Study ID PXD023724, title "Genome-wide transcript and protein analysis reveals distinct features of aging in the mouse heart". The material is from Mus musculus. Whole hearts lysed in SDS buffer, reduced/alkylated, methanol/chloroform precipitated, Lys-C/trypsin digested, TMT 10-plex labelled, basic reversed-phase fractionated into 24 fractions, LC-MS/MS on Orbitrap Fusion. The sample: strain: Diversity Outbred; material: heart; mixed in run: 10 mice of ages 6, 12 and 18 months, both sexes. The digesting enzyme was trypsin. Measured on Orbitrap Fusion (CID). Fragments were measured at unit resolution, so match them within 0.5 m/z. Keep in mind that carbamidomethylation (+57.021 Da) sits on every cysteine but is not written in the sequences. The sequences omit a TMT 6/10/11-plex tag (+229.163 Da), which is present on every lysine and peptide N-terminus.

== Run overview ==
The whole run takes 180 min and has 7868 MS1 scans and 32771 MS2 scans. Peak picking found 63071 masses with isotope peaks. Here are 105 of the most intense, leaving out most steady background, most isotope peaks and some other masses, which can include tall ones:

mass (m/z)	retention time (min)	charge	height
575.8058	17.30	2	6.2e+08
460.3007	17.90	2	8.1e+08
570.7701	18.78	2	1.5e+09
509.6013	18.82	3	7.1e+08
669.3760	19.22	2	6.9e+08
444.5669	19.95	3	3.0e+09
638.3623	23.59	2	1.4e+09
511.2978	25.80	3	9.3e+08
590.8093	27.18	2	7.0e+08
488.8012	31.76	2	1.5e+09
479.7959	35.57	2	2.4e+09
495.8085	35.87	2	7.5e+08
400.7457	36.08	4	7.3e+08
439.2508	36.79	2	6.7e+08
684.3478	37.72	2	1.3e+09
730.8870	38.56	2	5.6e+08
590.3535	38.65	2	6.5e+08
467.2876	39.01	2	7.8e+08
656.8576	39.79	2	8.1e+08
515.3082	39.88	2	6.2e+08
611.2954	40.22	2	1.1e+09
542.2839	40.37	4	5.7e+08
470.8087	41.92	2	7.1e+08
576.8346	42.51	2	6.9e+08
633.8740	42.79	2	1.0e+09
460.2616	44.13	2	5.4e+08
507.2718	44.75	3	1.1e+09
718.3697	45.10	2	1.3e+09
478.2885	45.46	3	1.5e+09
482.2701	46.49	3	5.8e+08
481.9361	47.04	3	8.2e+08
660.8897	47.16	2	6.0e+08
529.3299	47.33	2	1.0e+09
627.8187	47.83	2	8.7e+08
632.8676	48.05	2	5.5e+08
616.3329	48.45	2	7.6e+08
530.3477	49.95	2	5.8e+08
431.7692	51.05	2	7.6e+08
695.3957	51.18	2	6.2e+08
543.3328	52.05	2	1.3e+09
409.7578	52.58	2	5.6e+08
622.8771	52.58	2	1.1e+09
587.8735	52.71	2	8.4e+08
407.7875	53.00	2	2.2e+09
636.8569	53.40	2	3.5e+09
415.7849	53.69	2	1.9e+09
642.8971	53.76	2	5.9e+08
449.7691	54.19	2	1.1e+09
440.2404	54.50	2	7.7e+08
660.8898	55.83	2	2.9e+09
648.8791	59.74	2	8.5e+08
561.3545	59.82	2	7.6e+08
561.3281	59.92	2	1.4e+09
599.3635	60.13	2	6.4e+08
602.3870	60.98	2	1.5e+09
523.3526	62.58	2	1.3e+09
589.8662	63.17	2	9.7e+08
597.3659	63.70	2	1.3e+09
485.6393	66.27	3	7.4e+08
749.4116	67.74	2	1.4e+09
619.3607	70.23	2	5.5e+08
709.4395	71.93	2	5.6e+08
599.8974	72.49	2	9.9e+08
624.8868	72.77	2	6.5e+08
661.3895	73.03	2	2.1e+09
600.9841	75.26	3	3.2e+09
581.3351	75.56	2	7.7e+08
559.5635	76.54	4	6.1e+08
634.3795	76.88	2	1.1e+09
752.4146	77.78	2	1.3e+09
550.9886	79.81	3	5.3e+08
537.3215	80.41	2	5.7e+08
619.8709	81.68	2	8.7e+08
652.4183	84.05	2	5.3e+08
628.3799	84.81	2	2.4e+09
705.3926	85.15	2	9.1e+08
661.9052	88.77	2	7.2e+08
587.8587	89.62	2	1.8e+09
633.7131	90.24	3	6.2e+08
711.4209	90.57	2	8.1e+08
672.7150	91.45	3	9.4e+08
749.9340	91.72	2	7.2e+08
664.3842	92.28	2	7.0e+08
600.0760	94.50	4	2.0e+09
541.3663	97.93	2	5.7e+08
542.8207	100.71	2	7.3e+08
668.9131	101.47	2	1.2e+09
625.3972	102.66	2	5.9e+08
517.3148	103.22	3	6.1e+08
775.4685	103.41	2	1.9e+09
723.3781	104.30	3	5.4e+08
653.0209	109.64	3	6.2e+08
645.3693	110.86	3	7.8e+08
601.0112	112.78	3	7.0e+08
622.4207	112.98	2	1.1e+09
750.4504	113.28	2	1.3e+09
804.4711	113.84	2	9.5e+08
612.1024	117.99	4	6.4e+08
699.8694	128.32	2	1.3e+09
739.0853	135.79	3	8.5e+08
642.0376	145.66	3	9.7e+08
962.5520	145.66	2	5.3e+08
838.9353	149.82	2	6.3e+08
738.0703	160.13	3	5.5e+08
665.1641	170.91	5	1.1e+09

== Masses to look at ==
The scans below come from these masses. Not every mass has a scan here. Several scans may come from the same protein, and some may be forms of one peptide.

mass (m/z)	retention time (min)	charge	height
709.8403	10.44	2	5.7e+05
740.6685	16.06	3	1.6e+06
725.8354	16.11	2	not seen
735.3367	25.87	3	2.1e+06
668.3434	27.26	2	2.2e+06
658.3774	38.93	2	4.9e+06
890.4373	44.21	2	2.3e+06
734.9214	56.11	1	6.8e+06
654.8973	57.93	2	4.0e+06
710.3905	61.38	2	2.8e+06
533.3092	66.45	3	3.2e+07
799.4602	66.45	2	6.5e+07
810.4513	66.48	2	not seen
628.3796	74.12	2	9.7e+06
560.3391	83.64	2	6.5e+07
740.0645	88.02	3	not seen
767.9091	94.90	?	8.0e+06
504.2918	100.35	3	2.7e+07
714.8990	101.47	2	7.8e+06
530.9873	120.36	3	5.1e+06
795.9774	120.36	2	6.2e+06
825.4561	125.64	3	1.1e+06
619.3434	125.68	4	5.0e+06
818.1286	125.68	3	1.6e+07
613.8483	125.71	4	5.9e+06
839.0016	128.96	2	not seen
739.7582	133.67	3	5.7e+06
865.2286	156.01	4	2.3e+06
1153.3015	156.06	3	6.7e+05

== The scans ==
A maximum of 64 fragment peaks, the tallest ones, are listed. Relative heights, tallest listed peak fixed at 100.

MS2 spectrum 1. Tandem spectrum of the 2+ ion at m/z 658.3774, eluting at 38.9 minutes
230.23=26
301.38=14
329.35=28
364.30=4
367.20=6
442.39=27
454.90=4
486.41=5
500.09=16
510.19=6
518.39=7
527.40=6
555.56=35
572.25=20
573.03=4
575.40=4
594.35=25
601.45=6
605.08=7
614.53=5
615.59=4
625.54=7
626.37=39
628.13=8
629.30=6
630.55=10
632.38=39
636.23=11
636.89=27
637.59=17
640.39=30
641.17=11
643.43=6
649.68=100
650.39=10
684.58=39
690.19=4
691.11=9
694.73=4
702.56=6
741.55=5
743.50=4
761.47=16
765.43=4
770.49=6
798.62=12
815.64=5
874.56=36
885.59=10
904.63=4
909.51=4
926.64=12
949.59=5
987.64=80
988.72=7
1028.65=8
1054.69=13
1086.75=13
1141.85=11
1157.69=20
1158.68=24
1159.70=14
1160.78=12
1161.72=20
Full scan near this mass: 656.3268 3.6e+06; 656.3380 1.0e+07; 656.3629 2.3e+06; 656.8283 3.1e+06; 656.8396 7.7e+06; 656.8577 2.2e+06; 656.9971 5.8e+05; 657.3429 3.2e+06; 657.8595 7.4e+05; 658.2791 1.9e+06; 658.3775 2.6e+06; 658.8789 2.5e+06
Ion assignments: {"y_4": 518.39, "y_5": 632.38, "y_6": 761.47, "y_7": 874.56, "y_8": 987.64, "b_1": 329.35, "b_2": 442.39, "b_3": 555.56, "b_4": 684.58, "b_5": 798.62, "b_6": 926.64, "b_7": 1054.69, "b_8": 1141.85, "y_5-H2O": 614.53, "y_6-H2O": 743.50, "a_1": 301.38, "p-H2O(2+)": 649.68, "y_8 iso1": 988.72}
Interpretation: VLLENQQSR, confident, 99%
From: Myosin XVIIIb (Myo18b, E9PV66)

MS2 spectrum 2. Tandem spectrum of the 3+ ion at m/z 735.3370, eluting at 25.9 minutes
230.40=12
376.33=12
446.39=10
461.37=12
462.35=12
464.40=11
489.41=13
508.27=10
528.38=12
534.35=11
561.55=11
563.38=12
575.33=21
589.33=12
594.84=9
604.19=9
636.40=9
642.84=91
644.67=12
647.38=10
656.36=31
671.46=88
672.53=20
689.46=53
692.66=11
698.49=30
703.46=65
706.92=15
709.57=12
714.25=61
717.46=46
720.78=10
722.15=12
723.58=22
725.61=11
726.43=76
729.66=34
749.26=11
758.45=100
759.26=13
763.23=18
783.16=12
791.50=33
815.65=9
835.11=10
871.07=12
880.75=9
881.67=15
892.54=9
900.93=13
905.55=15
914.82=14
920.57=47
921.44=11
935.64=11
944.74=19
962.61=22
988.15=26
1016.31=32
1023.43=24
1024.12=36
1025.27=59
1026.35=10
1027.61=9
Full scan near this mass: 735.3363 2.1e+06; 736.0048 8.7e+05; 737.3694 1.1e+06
Ion assignments: {"y_1": 376.33, "y_3": 561.55, "y_4": 689.46, "y_6(2+)": 464.40, "y_9(2+)": 642.84, "y_12(2+)": 815.65, "y_14(2+)": 944.74, "b_2": 446.39, "b_3": 575.33, "b_5": 791.50, "b_6": 920.57, "b_11(2+)": 758.45, "y_4-H2O": 671.46, "p-H2O(3+)": 729.66, "y_4-H2O iso1": 672.53, "b_6 iso1": 921.44}
Interpretation: SEESEEPMETDQNAK with a sodium ion in place of a proton (+21.982 Da); the site is not settled, fairly confident, 90%
From: Heat shock 70 kDa protein 4 (Hspa4, Q61316)

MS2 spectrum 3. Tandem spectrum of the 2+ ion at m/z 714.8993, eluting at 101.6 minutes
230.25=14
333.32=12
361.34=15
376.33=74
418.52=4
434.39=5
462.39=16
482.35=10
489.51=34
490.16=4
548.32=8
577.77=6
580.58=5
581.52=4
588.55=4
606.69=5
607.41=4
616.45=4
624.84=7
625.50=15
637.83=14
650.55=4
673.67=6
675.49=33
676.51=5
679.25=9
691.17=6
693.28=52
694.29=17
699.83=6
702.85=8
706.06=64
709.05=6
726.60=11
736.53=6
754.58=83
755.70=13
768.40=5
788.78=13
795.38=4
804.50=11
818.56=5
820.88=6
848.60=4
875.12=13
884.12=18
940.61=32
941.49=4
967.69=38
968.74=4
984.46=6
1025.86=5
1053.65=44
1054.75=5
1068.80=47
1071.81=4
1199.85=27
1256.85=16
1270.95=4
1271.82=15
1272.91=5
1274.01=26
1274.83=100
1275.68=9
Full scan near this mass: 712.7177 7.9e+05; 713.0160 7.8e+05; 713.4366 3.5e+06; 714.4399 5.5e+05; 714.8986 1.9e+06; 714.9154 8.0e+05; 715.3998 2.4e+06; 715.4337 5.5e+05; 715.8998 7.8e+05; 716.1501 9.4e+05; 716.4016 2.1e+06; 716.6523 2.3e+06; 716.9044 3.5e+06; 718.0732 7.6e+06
Ion assignments: {"y_1": 376.33, "y_2": 489.51, "y_3": 675.49, "y_4": 804.50, "y_5": 967.69, "y_6": 1068.80, "b_1": 361.34, "b_2": 462.39, "b_3": 625.50, "b_4": 754.58, "b_5": 940.61, "b_6": 1053.65, "b_3-H2O": 607.41, "b_4-H2O": 736.53, "a_1": 333.32, "a_2": 434.39, "p-H2O(2+)": 706.06, "y_3 iso1": 676.51, "b_4 iso1": 755.70, "b_5 iso1": 941.49, "y_5 iso1": 968.74, "b_6 iso1": 1054.75}
Interpretation: MTYEWLK, confident, 99%
From: Mitochondrial carnitine/acylcarnitine carrier protein (Slc25a20, Q9Z2Z6)

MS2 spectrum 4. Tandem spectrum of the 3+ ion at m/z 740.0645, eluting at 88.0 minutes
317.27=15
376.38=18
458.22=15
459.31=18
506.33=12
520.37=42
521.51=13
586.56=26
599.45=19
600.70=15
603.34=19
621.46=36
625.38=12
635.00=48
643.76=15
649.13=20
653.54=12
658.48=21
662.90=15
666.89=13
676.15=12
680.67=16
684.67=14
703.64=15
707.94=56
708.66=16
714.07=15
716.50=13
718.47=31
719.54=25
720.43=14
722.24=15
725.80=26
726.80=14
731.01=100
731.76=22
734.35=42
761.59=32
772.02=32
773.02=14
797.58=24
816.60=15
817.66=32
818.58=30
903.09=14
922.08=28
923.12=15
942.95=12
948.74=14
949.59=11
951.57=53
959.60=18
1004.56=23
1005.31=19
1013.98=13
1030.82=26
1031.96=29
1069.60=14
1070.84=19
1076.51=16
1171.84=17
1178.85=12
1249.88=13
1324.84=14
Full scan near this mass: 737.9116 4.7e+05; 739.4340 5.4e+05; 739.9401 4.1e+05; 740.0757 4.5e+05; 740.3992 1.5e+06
Ion assignments: -
Interpretation: no peptide assigned

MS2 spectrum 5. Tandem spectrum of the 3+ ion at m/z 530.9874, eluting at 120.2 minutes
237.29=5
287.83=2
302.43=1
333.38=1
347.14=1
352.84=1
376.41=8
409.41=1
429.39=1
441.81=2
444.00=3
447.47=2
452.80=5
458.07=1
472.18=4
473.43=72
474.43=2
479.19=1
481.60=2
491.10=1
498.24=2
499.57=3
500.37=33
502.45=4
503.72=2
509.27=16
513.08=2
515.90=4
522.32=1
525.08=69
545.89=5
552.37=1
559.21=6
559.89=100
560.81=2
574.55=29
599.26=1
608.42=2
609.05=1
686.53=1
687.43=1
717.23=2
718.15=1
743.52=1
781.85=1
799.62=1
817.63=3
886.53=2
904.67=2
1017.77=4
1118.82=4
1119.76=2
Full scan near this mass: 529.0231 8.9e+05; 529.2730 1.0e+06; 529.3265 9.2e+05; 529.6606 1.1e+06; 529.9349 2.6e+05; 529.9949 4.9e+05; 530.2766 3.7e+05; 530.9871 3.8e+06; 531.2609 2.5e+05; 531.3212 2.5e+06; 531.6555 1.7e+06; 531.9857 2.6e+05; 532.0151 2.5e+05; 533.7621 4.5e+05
Ion assignments: {"y_1": 376.41, "y_2": 473.43, "y_2(2+)": 237.29, "y_3": 574.55, "y_3(2+)": 287.83, "b_5": 817.63, "b_6": 904.67, "b_6(2+)": 452.80, "b_7": 1017.77, "b_8": 1118.82, "b_8(2+)": 559.89, "b_6-H2O(2+)": 444.00, "b_7-H2O(2+)": 500.37, "b_7(2+) or y_7-H2O(2+)": 509.27, "p-H2O(3+)": 525.08, "y_2 iso1": 474.43, "b_8 iso1": 1119.76}
Interpretation: DVLM(ox)ISLTPK, confident, 99%
From: Immunoglobulin heavy constant gamma 2B (Ighg2b, P01867)

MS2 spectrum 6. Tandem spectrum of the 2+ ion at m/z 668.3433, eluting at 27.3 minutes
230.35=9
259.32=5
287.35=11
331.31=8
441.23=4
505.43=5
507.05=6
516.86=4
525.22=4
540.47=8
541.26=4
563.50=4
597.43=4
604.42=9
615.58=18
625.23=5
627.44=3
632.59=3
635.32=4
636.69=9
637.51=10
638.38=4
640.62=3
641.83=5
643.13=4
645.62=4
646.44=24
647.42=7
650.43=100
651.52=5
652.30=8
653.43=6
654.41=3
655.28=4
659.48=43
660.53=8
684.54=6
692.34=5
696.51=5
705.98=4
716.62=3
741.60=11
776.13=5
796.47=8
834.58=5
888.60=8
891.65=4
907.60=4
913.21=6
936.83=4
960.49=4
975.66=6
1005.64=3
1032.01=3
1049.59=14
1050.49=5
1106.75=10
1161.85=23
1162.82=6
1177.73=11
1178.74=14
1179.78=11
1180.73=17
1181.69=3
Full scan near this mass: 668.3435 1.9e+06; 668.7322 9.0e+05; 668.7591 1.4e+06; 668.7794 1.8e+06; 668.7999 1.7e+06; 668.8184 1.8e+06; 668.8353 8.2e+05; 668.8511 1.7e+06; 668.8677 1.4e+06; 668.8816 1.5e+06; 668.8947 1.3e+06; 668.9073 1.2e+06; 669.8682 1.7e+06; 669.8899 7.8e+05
Ion assignments: {"y_6": 652.30, "y_8": 796.47, "y_11": 1049.59, "b_1": 287.35, "b_4": 540.47, "b_5": 597.43, "b_6": 684.54, "b_7": 741.60, "b_8": 888.60, "b_9": 975.66, "b_11": 1161.85, "y_6-NH3": 635.32, "a_1": 259.32, "p-H2O(2+)": 659.48, "y_11 iso1": 1050.49, "b_11 iso1": 1162.82}
Interpretation: GPGVGSGFSGER, confident, 99%
From: Protein HGH1 homolog (Hgh1, Q8C3I8)

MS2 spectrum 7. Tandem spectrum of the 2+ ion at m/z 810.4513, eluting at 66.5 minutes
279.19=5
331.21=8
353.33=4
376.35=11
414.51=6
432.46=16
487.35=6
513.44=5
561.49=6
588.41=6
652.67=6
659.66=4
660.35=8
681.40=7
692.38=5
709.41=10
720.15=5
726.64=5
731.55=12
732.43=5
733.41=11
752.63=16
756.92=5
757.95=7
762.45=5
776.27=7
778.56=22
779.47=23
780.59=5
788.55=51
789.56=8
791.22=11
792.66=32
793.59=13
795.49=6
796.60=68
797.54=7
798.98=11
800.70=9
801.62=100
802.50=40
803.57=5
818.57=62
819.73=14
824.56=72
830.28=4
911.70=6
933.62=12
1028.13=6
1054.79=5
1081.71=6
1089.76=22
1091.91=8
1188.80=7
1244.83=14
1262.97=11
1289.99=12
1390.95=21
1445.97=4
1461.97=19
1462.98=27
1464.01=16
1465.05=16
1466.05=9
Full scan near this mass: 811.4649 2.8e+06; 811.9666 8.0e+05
Ion assignments: {"y_1": 376.35, "y_3": 652.67, "y_5": 796.60, "y_6": 933.62, "y_8": 1089.76, "y_9": 1188.80, "y_10": 1289.99, "b_2": 432.46, "b_4": 588.41, "b_6": 824.56, "b_9": 1081.71, "b_10": 1244.83, "y_5-H2O": 778.56, "b_2-H2O": 414.51, "b_3-H2O": 513.44, "a_5": 659.66, "p-H2O(2+)": 801.62, "y_5 iso1": 797.54}
Interpretation: TTVGVDGSLYK with a sodium ion in place of a proton (+21.982 Da); the site is not settled, fairly confident, 90%
From: Hexokinase-1 (Hk1, P17710)

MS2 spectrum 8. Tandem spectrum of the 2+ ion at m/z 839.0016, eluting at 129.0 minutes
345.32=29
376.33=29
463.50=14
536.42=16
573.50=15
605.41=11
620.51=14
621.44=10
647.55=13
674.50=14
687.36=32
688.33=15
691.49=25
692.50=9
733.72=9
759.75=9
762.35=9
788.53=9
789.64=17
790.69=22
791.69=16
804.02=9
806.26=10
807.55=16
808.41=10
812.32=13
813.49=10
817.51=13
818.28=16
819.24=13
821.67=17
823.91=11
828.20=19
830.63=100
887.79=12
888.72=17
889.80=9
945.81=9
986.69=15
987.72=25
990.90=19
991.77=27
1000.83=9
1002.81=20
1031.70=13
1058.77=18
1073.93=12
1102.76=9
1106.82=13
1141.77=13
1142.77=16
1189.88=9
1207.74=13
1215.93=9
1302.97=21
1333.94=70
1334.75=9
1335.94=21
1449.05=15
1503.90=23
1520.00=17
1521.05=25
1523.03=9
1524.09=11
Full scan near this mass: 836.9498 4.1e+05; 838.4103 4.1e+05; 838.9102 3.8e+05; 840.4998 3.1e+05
Ion assignments: {"y_1": 376.33, "y_3": 620.51, "y_4": 691.49, "y_5": 790.69, "y_7": 990.90, "b_4": 687.36, "b_5": 788.53, "b_7": 986.69, "y_4-NH3": 674.50, "b_4 iso1": 688.33, "y_4 iso1": 692.50}
Interpretation: IQTDTVVAMLK, confident, 99%
From: Porphobilinogen deaminase (Hmbs, P22907)

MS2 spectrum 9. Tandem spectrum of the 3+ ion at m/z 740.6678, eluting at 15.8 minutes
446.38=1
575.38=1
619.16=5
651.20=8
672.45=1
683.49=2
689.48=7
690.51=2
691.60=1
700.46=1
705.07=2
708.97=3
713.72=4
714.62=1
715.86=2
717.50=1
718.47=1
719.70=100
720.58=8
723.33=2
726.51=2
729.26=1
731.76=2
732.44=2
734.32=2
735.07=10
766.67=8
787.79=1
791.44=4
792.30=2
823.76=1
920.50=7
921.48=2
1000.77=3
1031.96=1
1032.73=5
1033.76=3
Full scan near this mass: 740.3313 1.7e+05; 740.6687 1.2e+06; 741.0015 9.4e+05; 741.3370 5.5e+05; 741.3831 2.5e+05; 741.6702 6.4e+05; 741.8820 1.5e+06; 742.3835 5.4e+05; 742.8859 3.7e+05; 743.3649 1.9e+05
Ion assignments: {"y_4": 689.48, "y_9(2+)": 651.20, "b_5": 791.44, "b_6": 920.50, "b_10(2+)": 708.97, "b_11(2+)": 766.67, "p-H2O(3+)": 735.07, "y_4 iso1": 690.51, "b_5 iso1": 792.30, "b_6 iso1": 921.48}
Interpretation: SEESEEPM(ox)ETDQNAK with a sodium ion in place of a proton (+21.982 Da); the site is not settled, doubtful, 35%
From: Heat shock 70 kDa protein 4 (Hspa4, Q61316), if the peptide is right

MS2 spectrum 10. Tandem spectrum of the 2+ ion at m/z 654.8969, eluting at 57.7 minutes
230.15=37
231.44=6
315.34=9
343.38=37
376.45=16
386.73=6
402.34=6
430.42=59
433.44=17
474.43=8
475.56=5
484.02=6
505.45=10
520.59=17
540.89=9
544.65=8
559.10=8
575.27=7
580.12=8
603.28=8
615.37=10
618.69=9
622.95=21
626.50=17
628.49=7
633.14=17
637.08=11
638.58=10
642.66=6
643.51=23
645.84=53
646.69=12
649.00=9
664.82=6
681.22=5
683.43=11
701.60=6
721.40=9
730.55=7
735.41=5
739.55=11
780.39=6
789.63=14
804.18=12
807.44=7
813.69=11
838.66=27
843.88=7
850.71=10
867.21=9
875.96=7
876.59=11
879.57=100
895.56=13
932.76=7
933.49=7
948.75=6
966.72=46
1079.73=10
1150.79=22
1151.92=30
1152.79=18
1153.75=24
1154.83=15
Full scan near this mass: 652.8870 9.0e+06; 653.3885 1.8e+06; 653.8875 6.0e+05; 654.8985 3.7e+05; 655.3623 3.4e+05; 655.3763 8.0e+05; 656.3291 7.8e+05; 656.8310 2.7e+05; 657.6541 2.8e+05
Ion assignments: {"y_1": 376.45, "y_2": 433.44, "y_3": 520.59, "y_4": 683.43, "y_6": 879.57, "y_7": 966.72, "y_7(2+)": 484.02, "b_1": 343.38, "b_2": 430.42, "b_4": 626.50, "b_5": 789.63, "b_6": 876.59, "y_7-H2O": 948.75, "a_1": 315.34, "a_2": 402.34, "p-H2O(2+)": 645.84}
Interpretation: LSPVYSGK, confident, 98%
From: von Willebrand factor (Vwf, Q8CIZ8)

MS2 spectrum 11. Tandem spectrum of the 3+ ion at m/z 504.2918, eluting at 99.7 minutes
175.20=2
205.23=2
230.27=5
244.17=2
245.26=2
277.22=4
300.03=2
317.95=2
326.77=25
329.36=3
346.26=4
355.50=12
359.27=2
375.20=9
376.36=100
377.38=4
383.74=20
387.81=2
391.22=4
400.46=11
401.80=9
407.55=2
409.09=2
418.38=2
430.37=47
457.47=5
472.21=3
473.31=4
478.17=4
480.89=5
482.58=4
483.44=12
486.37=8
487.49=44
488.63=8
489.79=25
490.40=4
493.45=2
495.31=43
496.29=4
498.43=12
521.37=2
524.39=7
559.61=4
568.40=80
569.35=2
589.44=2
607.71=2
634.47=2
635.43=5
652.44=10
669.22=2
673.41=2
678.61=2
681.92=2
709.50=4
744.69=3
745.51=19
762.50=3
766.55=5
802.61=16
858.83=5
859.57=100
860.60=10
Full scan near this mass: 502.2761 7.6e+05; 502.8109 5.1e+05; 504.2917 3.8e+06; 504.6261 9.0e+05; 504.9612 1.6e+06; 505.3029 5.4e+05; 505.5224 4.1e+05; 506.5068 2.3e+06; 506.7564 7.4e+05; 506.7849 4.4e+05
Ion assignments: {"y_1": 376.36, "y_3": 652.44, "y_3(2+)": 326.77, "y_4": 709.50, "y_4(2+)": 355.50, "y_5": 766.55, "y_5(2+)": 383.74, "y_6(2+)": 457.47, "b_1": 329.36, "b_2": 400.46, "b_5": 745.51, "b_6": 802.61, "b_6(2+)": 401.80, "b_7": 859.57, "b_7(2+)": 430.37, "b_9(2+)": 568.40, "y_1-NH3": 359.27, "y_3-NH3": 635.43, "b_3-H2O": 483.44, "a_3": 473.31, "p-H2O(3+)": 498.43, "y_1 iso1": 377.38, "b_7 iso1": 860.60}
Interpretation: VATPFGGFEK, confident, 99%
From: Myozenin-2 (Myoz2, Q9JJW5)

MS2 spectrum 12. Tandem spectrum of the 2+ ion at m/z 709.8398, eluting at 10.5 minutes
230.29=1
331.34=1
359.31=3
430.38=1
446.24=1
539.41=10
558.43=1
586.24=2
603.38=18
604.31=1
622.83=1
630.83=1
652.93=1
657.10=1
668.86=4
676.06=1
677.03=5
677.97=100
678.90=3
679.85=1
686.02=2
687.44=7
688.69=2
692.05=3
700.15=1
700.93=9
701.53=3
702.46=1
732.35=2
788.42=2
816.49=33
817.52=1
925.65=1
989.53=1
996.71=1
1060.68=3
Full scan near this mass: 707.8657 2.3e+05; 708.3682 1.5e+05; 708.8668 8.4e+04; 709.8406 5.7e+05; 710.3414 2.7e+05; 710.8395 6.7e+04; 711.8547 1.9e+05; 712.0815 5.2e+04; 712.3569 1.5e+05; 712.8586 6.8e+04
Ion assignments: {"y_5": 603.38, "y_10": 1060.68, "b_1": 359.31, "b_5": 687.44, "b_6": 816.49, "p-H2O(2+)": 700.93, "y_5 iso1": 604.31, "b_6 iso1": 817.52}
Interpretation: EAGAEEPPSM(ox)R, confident, 99%
From: Myosin XVIIIb (Myo18b, E9PV66)

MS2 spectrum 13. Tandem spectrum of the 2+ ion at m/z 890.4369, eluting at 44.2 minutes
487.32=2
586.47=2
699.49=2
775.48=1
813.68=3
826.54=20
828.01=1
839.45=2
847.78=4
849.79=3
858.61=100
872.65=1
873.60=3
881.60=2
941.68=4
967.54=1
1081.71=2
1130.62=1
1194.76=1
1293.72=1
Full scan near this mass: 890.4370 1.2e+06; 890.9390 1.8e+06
Ion assignments: {"y_7": 839.45, "b_3": 487.32, "b_4": 586.47, "b_5": 699.49, "b_6": 813.68, "b_7": 941.68, "p-H2O(2+)": 881.60}
Interpretation: AGEVINQPM(ox)M(ox)MAAR, doubtful, 30%; alternatively AGEVINQPM(ox)MM(ox)AAR, doubtful, 30%; alternatively AGEVINQPMM(ox)M(ox)AAR, doubtful, 30%
These differ only in where the modification sits.
From: Vinculin (Vcl, Q64727)

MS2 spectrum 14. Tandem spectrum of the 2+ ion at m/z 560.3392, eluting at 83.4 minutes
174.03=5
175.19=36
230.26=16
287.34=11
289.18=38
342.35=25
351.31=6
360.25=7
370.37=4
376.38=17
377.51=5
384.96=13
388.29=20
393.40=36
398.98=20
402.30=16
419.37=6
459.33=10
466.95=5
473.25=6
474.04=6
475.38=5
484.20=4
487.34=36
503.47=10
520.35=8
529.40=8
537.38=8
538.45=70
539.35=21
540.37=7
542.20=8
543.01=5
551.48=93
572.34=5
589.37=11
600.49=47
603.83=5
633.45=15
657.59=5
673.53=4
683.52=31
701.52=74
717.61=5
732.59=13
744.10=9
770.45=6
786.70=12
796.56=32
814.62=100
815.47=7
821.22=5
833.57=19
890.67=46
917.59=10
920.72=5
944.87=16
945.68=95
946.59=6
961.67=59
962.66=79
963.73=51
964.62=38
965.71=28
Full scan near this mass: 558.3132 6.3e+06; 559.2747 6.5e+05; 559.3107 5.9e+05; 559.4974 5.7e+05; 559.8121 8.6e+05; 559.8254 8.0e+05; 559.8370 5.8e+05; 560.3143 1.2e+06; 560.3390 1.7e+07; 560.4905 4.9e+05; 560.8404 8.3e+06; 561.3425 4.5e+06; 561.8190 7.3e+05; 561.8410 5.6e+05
Ion assignments: {"y_1": 175.19, "y_3": 419.37, "y_4": 520.35, "y_5": 633.45, "y_6": 732.59, "y_7": 833.57, "b_1": 287.34, "b_2": 388.29, "b_3": 487.34, "b_4": 600.49, "b_5": 701.52, "b_6": 814.62, "b_7": 945.68, "y_2-NH3": 289.18, "y_3-NH3": 402.30, "b_2-H2O": 370.37, "b_5-H2O": 683.52, "b_6-H2O": 796.56, "a_2": 360.25, "a_3": 459.33, "a_5": 673.53, "p-H2O(2+)": 551.48, "b_7 iso1": 946.59}
Interpretation: GTVLTLMR, confident, 99%
From: Mitochondrial carnitine/acylcarnitine carrier protein (Slc25a20, Q9Z2Z6)

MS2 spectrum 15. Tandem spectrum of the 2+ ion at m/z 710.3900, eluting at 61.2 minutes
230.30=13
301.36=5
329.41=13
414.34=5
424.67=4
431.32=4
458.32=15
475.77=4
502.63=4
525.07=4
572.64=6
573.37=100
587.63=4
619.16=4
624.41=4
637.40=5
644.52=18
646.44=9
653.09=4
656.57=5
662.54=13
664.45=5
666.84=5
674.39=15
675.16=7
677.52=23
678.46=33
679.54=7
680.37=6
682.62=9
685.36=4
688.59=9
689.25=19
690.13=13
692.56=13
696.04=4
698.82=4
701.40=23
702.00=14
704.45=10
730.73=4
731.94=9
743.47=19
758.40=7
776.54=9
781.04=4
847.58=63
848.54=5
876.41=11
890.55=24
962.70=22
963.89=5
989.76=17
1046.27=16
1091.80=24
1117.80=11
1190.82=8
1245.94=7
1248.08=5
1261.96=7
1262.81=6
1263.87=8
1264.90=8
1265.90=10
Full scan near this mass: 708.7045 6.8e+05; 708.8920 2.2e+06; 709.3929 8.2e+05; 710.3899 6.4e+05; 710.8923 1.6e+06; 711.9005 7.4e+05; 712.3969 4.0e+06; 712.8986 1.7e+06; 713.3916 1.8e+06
Ion assignments: {"y_3": 431.32, "y_5": 677.52, "y_6": 776.54, "y_7": 847.58, "y_7(2+)": 424.67, "y_8": 962.70, "y_9": 1091.80, "b_1": 329.41, "b_2": 458.32, "b_3": 573.37, "b_4": 644.52, "b_5": 743.47, "b_6": 890.55, "b_7": 989.76, "b_8": 1117.80, "b_9": 1245.94, "y_3-NH3": 414.34, "a_1": 301.36, "p-H2O(2+)": 701.40, "y_7 iso1": 848.54, "y_8 iso1": 963.89}
Interpretation: VEDAVFVQQR, confident, 99%
From: von Willebrand factor (Vwf, Q8CIZ8)

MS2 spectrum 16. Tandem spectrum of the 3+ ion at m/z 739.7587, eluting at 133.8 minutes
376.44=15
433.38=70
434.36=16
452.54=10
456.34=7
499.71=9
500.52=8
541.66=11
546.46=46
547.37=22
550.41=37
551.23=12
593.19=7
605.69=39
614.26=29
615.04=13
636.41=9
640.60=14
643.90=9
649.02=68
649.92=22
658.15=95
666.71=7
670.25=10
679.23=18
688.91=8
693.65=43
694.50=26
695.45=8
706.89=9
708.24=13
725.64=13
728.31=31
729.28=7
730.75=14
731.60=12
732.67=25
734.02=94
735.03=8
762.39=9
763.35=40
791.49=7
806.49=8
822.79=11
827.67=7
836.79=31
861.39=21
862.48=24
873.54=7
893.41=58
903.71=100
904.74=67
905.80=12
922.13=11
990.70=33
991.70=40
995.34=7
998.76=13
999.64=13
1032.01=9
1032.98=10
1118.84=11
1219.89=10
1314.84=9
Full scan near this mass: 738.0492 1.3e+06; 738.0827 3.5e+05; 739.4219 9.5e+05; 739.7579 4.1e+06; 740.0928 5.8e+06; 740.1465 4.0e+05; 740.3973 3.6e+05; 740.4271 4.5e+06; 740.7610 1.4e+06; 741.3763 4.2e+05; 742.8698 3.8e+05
Ion assignments: {"y_1": 376.44, "y_2": 433.38, "y_3": 546.46, "y_4": 693.65, "y_5": 806.49, "y_6": 903.71, "y_6(2+)": 452.54, "y_7": 990.70, "y_8": 1118.84, "y_9": 1219.89, "y_10(2+)": 679.23, "b_2": 456.34, "b_4": 732.67, "b_6": 998.76, "b_7(2+)": 550.41, "b_9": 1314.84, "b_9(2+)": 658.15, "b_11(2+)": 763.35, "b_12(2+)": 836.79, "b_13(2+)": 893.41, "b_9-H2O(2+)": 649.02, "b_12-H2O(2+)": 827.67, "p-H2O(3+)": 734.02, "y_2 iso1": 434.36, "y_3 iso1": 547.37, "y_6 iso1": 904.74}
Interpretation: IIFEEHTQSPIFLGK, confident, 99%
From: Alpha-1-antitrypsin 1-1 (Serpina1a, P07758)

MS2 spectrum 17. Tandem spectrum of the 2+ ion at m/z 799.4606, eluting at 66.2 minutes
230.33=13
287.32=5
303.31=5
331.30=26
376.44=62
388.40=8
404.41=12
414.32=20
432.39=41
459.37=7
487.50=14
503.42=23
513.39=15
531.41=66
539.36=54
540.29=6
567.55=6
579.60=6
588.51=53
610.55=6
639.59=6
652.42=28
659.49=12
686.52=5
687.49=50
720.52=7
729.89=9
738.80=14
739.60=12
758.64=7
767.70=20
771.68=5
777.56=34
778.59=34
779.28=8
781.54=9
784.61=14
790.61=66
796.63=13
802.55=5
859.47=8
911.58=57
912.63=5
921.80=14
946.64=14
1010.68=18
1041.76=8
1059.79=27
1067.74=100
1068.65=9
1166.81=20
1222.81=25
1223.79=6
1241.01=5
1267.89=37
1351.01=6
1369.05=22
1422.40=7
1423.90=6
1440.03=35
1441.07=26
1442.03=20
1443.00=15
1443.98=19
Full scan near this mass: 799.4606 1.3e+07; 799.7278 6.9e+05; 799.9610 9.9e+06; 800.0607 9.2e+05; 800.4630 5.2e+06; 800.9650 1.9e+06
Against scan 7, the neutral mass is about 21.98 Da lighter. Recurring here: scan 7's b_2, b_4, y_1, y_3 and y_5. Shifted by that mass: that scan's b_6 to 802.55, b_9 to 1059.79, b_10 to 1222.81, y_6 to 911.58, y_8 to 1067.74.
Ion assignments: {"y_1": 376.44, "y_2": 539.36, "y_3": 652.42, "y_4": 739.60, "y_5": 796.63, "y_6": 911.58, "y_7": 1010.68, "y_8": 1067.74, "y_9": 1166.81, "y_10": 1267.89, "b_1": 331.30, "b_2": 432.39, "b_3": 531.41, "b_4": 588.51, "b_5": 687.49, "b_6": 802.55, "b_7": 859.47, "b_8": 946.64, "b_9": 1059.79, "b_10": 1222.81, "b_2-H2O": 414.32, "b_3-H2O": 513.39, "b_6-H2O": 784.61, "b_9-H2O": 1041.76, "a_1": 303.31, "a_2": 404.41, "a_3": 503.42, "p-H2O(2+)": 790.61, "y_2 iso1": 540.29, "y_6 iso1": 912.63, "y_8 iso1": 1068.65, "b_10 iso1": 1223.79}
Interpretation: TTVGVDGSLYK, confident, 99%
From: Hexokinase-1 (Hk1, P17710)

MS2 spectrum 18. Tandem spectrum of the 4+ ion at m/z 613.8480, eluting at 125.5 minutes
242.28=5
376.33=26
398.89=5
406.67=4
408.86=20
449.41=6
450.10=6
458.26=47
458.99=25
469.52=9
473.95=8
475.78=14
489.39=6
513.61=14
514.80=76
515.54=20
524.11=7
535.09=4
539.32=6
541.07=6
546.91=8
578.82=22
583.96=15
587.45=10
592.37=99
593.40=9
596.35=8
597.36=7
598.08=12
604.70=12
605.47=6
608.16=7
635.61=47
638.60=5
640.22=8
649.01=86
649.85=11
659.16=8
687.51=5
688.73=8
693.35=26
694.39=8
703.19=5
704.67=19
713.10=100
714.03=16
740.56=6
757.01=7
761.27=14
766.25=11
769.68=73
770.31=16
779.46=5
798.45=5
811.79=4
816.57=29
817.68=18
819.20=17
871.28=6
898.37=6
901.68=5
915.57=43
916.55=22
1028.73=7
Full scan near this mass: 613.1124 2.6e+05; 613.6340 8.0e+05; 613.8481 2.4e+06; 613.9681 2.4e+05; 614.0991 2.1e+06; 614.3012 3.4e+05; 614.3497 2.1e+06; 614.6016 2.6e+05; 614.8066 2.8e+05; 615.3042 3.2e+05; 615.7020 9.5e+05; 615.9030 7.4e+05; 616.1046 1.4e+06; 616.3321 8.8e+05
Ion assignments: {"y_1": 376.33, "y_2": 489.39, "y_8(2+)": 592.37, "y_9(2+)": 649.01, "y_10(2+)": 713.10, "y_10(3+)": 475.78, "y_11(2+)": 769.68, "y_11(3+)": 513.61, "y_12(2+)": 819.20, "b_2": 458.26, "b_3": 587.45, "b_5": 816.57, "b_6": 915.57, "b_7": 1028.73, "b_7(2+)": 514.80, "b_8(2+)": 578.82, "b_9(2+)": 635.61, "b_11(2+)": 757.01, "b_5-H2O": 798.45, "b_5 iso1": 817.68, "b_6 iso1": 916.55}
Interpretation: DLETQVIQLNEQVHSLK, confident, 99%
From: Microtubule-associated protein RP/EB family member 2 (Mapre2, Q8R001)

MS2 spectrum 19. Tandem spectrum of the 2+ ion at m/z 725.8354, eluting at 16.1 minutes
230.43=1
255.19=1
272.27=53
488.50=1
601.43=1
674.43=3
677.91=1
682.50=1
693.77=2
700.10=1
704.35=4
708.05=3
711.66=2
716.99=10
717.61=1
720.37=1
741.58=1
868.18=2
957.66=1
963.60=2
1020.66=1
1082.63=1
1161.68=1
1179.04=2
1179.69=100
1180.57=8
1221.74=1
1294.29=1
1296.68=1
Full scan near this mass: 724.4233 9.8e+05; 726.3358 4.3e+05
Ion assignments: {"y_2": 272.27, "y_8": 963.60, "b_8": 1179.69, "y_6-NH3": 704.35, "p-H2O(2+)": 716.99, "b_8 iso1": 1180.57}
Interpretation: EEIECSSDPR, fairly confident, 90%
From: Alpha-protein kinase 2 (Alpk2, Q91ZB0)

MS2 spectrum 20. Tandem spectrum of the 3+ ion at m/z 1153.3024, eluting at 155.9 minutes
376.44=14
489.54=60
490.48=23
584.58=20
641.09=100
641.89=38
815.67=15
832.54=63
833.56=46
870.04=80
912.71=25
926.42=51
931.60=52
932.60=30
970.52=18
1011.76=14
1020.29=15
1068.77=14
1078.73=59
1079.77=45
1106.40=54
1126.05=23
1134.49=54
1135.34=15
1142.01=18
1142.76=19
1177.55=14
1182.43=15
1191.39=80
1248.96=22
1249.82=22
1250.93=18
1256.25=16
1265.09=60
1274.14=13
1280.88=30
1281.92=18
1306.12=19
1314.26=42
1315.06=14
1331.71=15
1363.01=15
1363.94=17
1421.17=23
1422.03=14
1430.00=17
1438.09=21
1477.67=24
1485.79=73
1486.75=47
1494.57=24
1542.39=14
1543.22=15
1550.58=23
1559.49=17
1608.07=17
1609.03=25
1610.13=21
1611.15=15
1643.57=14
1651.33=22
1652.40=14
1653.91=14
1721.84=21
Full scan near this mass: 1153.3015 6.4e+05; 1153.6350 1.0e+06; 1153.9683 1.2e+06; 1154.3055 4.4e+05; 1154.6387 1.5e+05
Ion assignments: {"y_1": 376.44, "y_2": 489.54, "y_5": 832.54, "y_6": 931.60, "y_7": 1078.73, "y_9": 1248.96, "y_10": 1363.01, "y_13": 1608.07, "y_21(2+)": 1274.14, "y_24(2+)": 1438.09, "b_3": 584.58, "b_6": 912.71, "b_7": 1068.77, "b_9": 1280.88, "b_9(2+)": 641.09, "b_14(2+)": 926.42, "b_16(2+)": 1020.29, "b_19(2+)": 1134.49, "y_2 iso1": 490.48, "y_6 iso1": 932.60, "y_7 iso1": 1079.77, "b_9 iso1": 1281.92}
Interpretation: LLQTLNRPDSELQLSTGNGLFVNNDLK, confident, 99%
From: Alpha-1-antitrypsin 1-1 (Serpina1a, P07758) (or a close relative)

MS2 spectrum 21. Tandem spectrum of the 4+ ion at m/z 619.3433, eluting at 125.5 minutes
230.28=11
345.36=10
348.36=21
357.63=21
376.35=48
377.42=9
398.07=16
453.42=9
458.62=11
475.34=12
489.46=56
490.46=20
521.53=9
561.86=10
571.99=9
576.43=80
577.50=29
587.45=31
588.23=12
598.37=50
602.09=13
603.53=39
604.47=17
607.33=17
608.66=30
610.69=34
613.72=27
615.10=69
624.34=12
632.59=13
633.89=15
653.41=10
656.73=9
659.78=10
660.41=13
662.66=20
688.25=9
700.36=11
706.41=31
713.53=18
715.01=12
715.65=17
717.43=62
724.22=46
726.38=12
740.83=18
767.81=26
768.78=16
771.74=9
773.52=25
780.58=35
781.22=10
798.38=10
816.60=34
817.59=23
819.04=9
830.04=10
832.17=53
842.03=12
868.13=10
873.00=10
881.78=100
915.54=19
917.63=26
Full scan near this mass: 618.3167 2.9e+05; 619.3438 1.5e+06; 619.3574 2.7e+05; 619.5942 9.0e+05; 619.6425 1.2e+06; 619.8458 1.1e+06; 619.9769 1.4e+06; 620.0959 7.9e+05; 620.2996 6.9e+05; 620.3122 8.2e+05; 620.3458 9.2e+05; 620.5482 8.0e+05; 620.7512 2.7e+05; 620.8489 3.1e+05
Compared with scan 18, this peptide measures about 21.98 Da heavier. Recurring here: scan 18's b_3, b_5, b_6, y_1 and y_2. Moved by the same mass, divided by the ion's charge: that scan's y_8(2+) to 603.53, y_10(2+) to 724.22, y_11(2+) to 780.58, y_12(2+) to 830.04.
Ion assignments: {"y_1": 376.35, "y_2": 489.46, "y_3": 576.43, "y_4": 713.53, "y_8(2+)": 603.53, "y_10(2+)": 724.22, "y_11(2+)": 780.58, "y_12(2+)": 830.04, "b_1": 345.36, "b_3": 587.45, "b_5": 816.60, "b_6": 915.54, "b_12(2+)": 832.17, "b_13(2+)": 881.78, "p-H2O(4+)": 615.10, "y_1 iso1": 377.42, "y_2 iso1": 490.46, "y_3 iso1": 577.50, "b_5 iso1": 817.59}
Interpretation: DLETQVIQLNEQVHSLK with a sodium ion in place of a proton (+21.982 Da) (unlocalised), fairly confident, 90%
From: Microtubule-associated protein RP/EB family member 2 (Mapre2, Q8R001)

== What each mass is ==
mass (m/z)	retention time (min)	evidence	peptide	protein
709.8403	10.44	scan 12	EAGAEEPPSM(ox)R	Myo18b
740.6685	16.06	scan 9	SEESEEPM(ox)ETDQNAK + a sodium ion in place of a proton (+21.982 Da) (site open) (only a guess)	Hspa4, if the peptide is right
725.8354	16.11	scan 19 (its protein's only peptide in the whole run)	EEIECSSDPR	Alpk2 (rests on one peptide)
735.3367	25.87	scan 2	SEESEEPMETDQNAK with a sodium ion in place of a proton (+21.982 Da); the site is not settled	Hspa4
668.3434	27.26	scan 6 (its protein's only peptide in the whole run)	GPGVGSGFSGER	Hgh1 (rests on one peptide)
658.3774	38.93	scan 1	VLLENQQSR	Myo18b
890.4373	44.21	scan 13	AGEVINQPM(ox)M(ox)MAAR (site uncertain)	Vcl
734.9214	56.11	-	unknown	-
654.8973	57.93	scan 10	LSPVYSGK	Vwf
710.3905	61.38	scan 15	VEDAVFVQQR	Vwf
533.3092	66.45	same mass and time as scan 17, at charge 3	TTVGVDGSLYK	Hk1
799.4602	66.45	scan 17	TTVGVDGSLYK	Hk1
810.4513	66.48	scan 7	TTVGVDGSLYK with a sodium ion in place of a proton (+21.982 Da) (unlocalised)	Hk1
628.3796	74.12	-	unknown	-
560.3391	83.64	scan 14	GTVLTLMR	Slc25a20
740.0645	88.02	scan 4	unknown	-
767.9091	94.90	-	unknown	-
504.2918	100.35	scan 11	VATPFGGFEK	Myoz2
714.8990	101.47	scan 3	MTYEWLK	Slc25a20
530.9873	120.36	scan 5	DVLM(ox)ISLTPK	Ighg2b
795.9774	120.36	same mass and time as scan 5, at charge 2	DVLM(ox)ISLTPK	Ighg2b
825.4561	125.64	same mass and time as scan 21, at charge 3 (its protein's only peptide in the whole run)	DLETQVIQLNEQVHSLK and a sodium ion in place of a proton (+21.982 Da), position not fixed by the fragments	Mapre2 (rests on one peptide)
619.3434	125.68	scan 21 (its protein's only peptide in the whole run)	DLETQVIQLNEQVHSLK + a sodium ion in place of a proton (+21.982 Da) (site open)	Mapre2 (rests on one peptide)
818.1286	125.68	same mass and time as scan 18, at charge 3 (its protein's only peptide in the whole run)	DLETQVIQLNEQVHSLK	Mapre2 (rests on one peptide)
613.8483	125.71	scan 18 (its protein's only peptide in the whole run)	DLETQVIQLNEQVHSLK	Mapre2 (rests on one peptide)
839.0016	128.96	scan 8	IQTDTVVAMLK	Hmbs
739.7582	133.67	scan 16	IIFEEHTQSPIFLGK	Serpina1a
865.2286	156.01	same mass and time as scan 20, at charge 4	LLQTLNRPDSELQLSTGNGLFVNNDLK	Serpina1a (or a close relative)
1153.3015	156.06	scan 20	LLQTLNRPDSELQLSTGNGLFVNNDLK	Serpina1a (or a close relative)

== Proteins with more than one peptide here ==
- Scans 1 and 12: 2 peptides of Myosin XVIIIb (Myo18b, E9PV66). These scans cover residues 1106-1116 and 1630-1638 of its 2605 residues.
- Scans 3 and 14: 2 peptides of Mitochondrial carnitine/acylcarnitine carrier protein (Slc25a20, Q9Z2Z6). These scans cover residues 171-178 and 188-194 of its 301 residues.
- Scans 10 and 15: 2 peptides of von Willebrand factor (Vwf, Q8CIZ8). These scans cover residues 512-519 and 2536-2545 of its 2813 residues.
- Scans 16 and 20: 2 peptides of Alpha-1-antitrypsin 1-1 (Serpina1a, P07758). These scans cover residues 117-143 and 392-406 of its 413 residues. 1 of the peptides could also come from a close relative.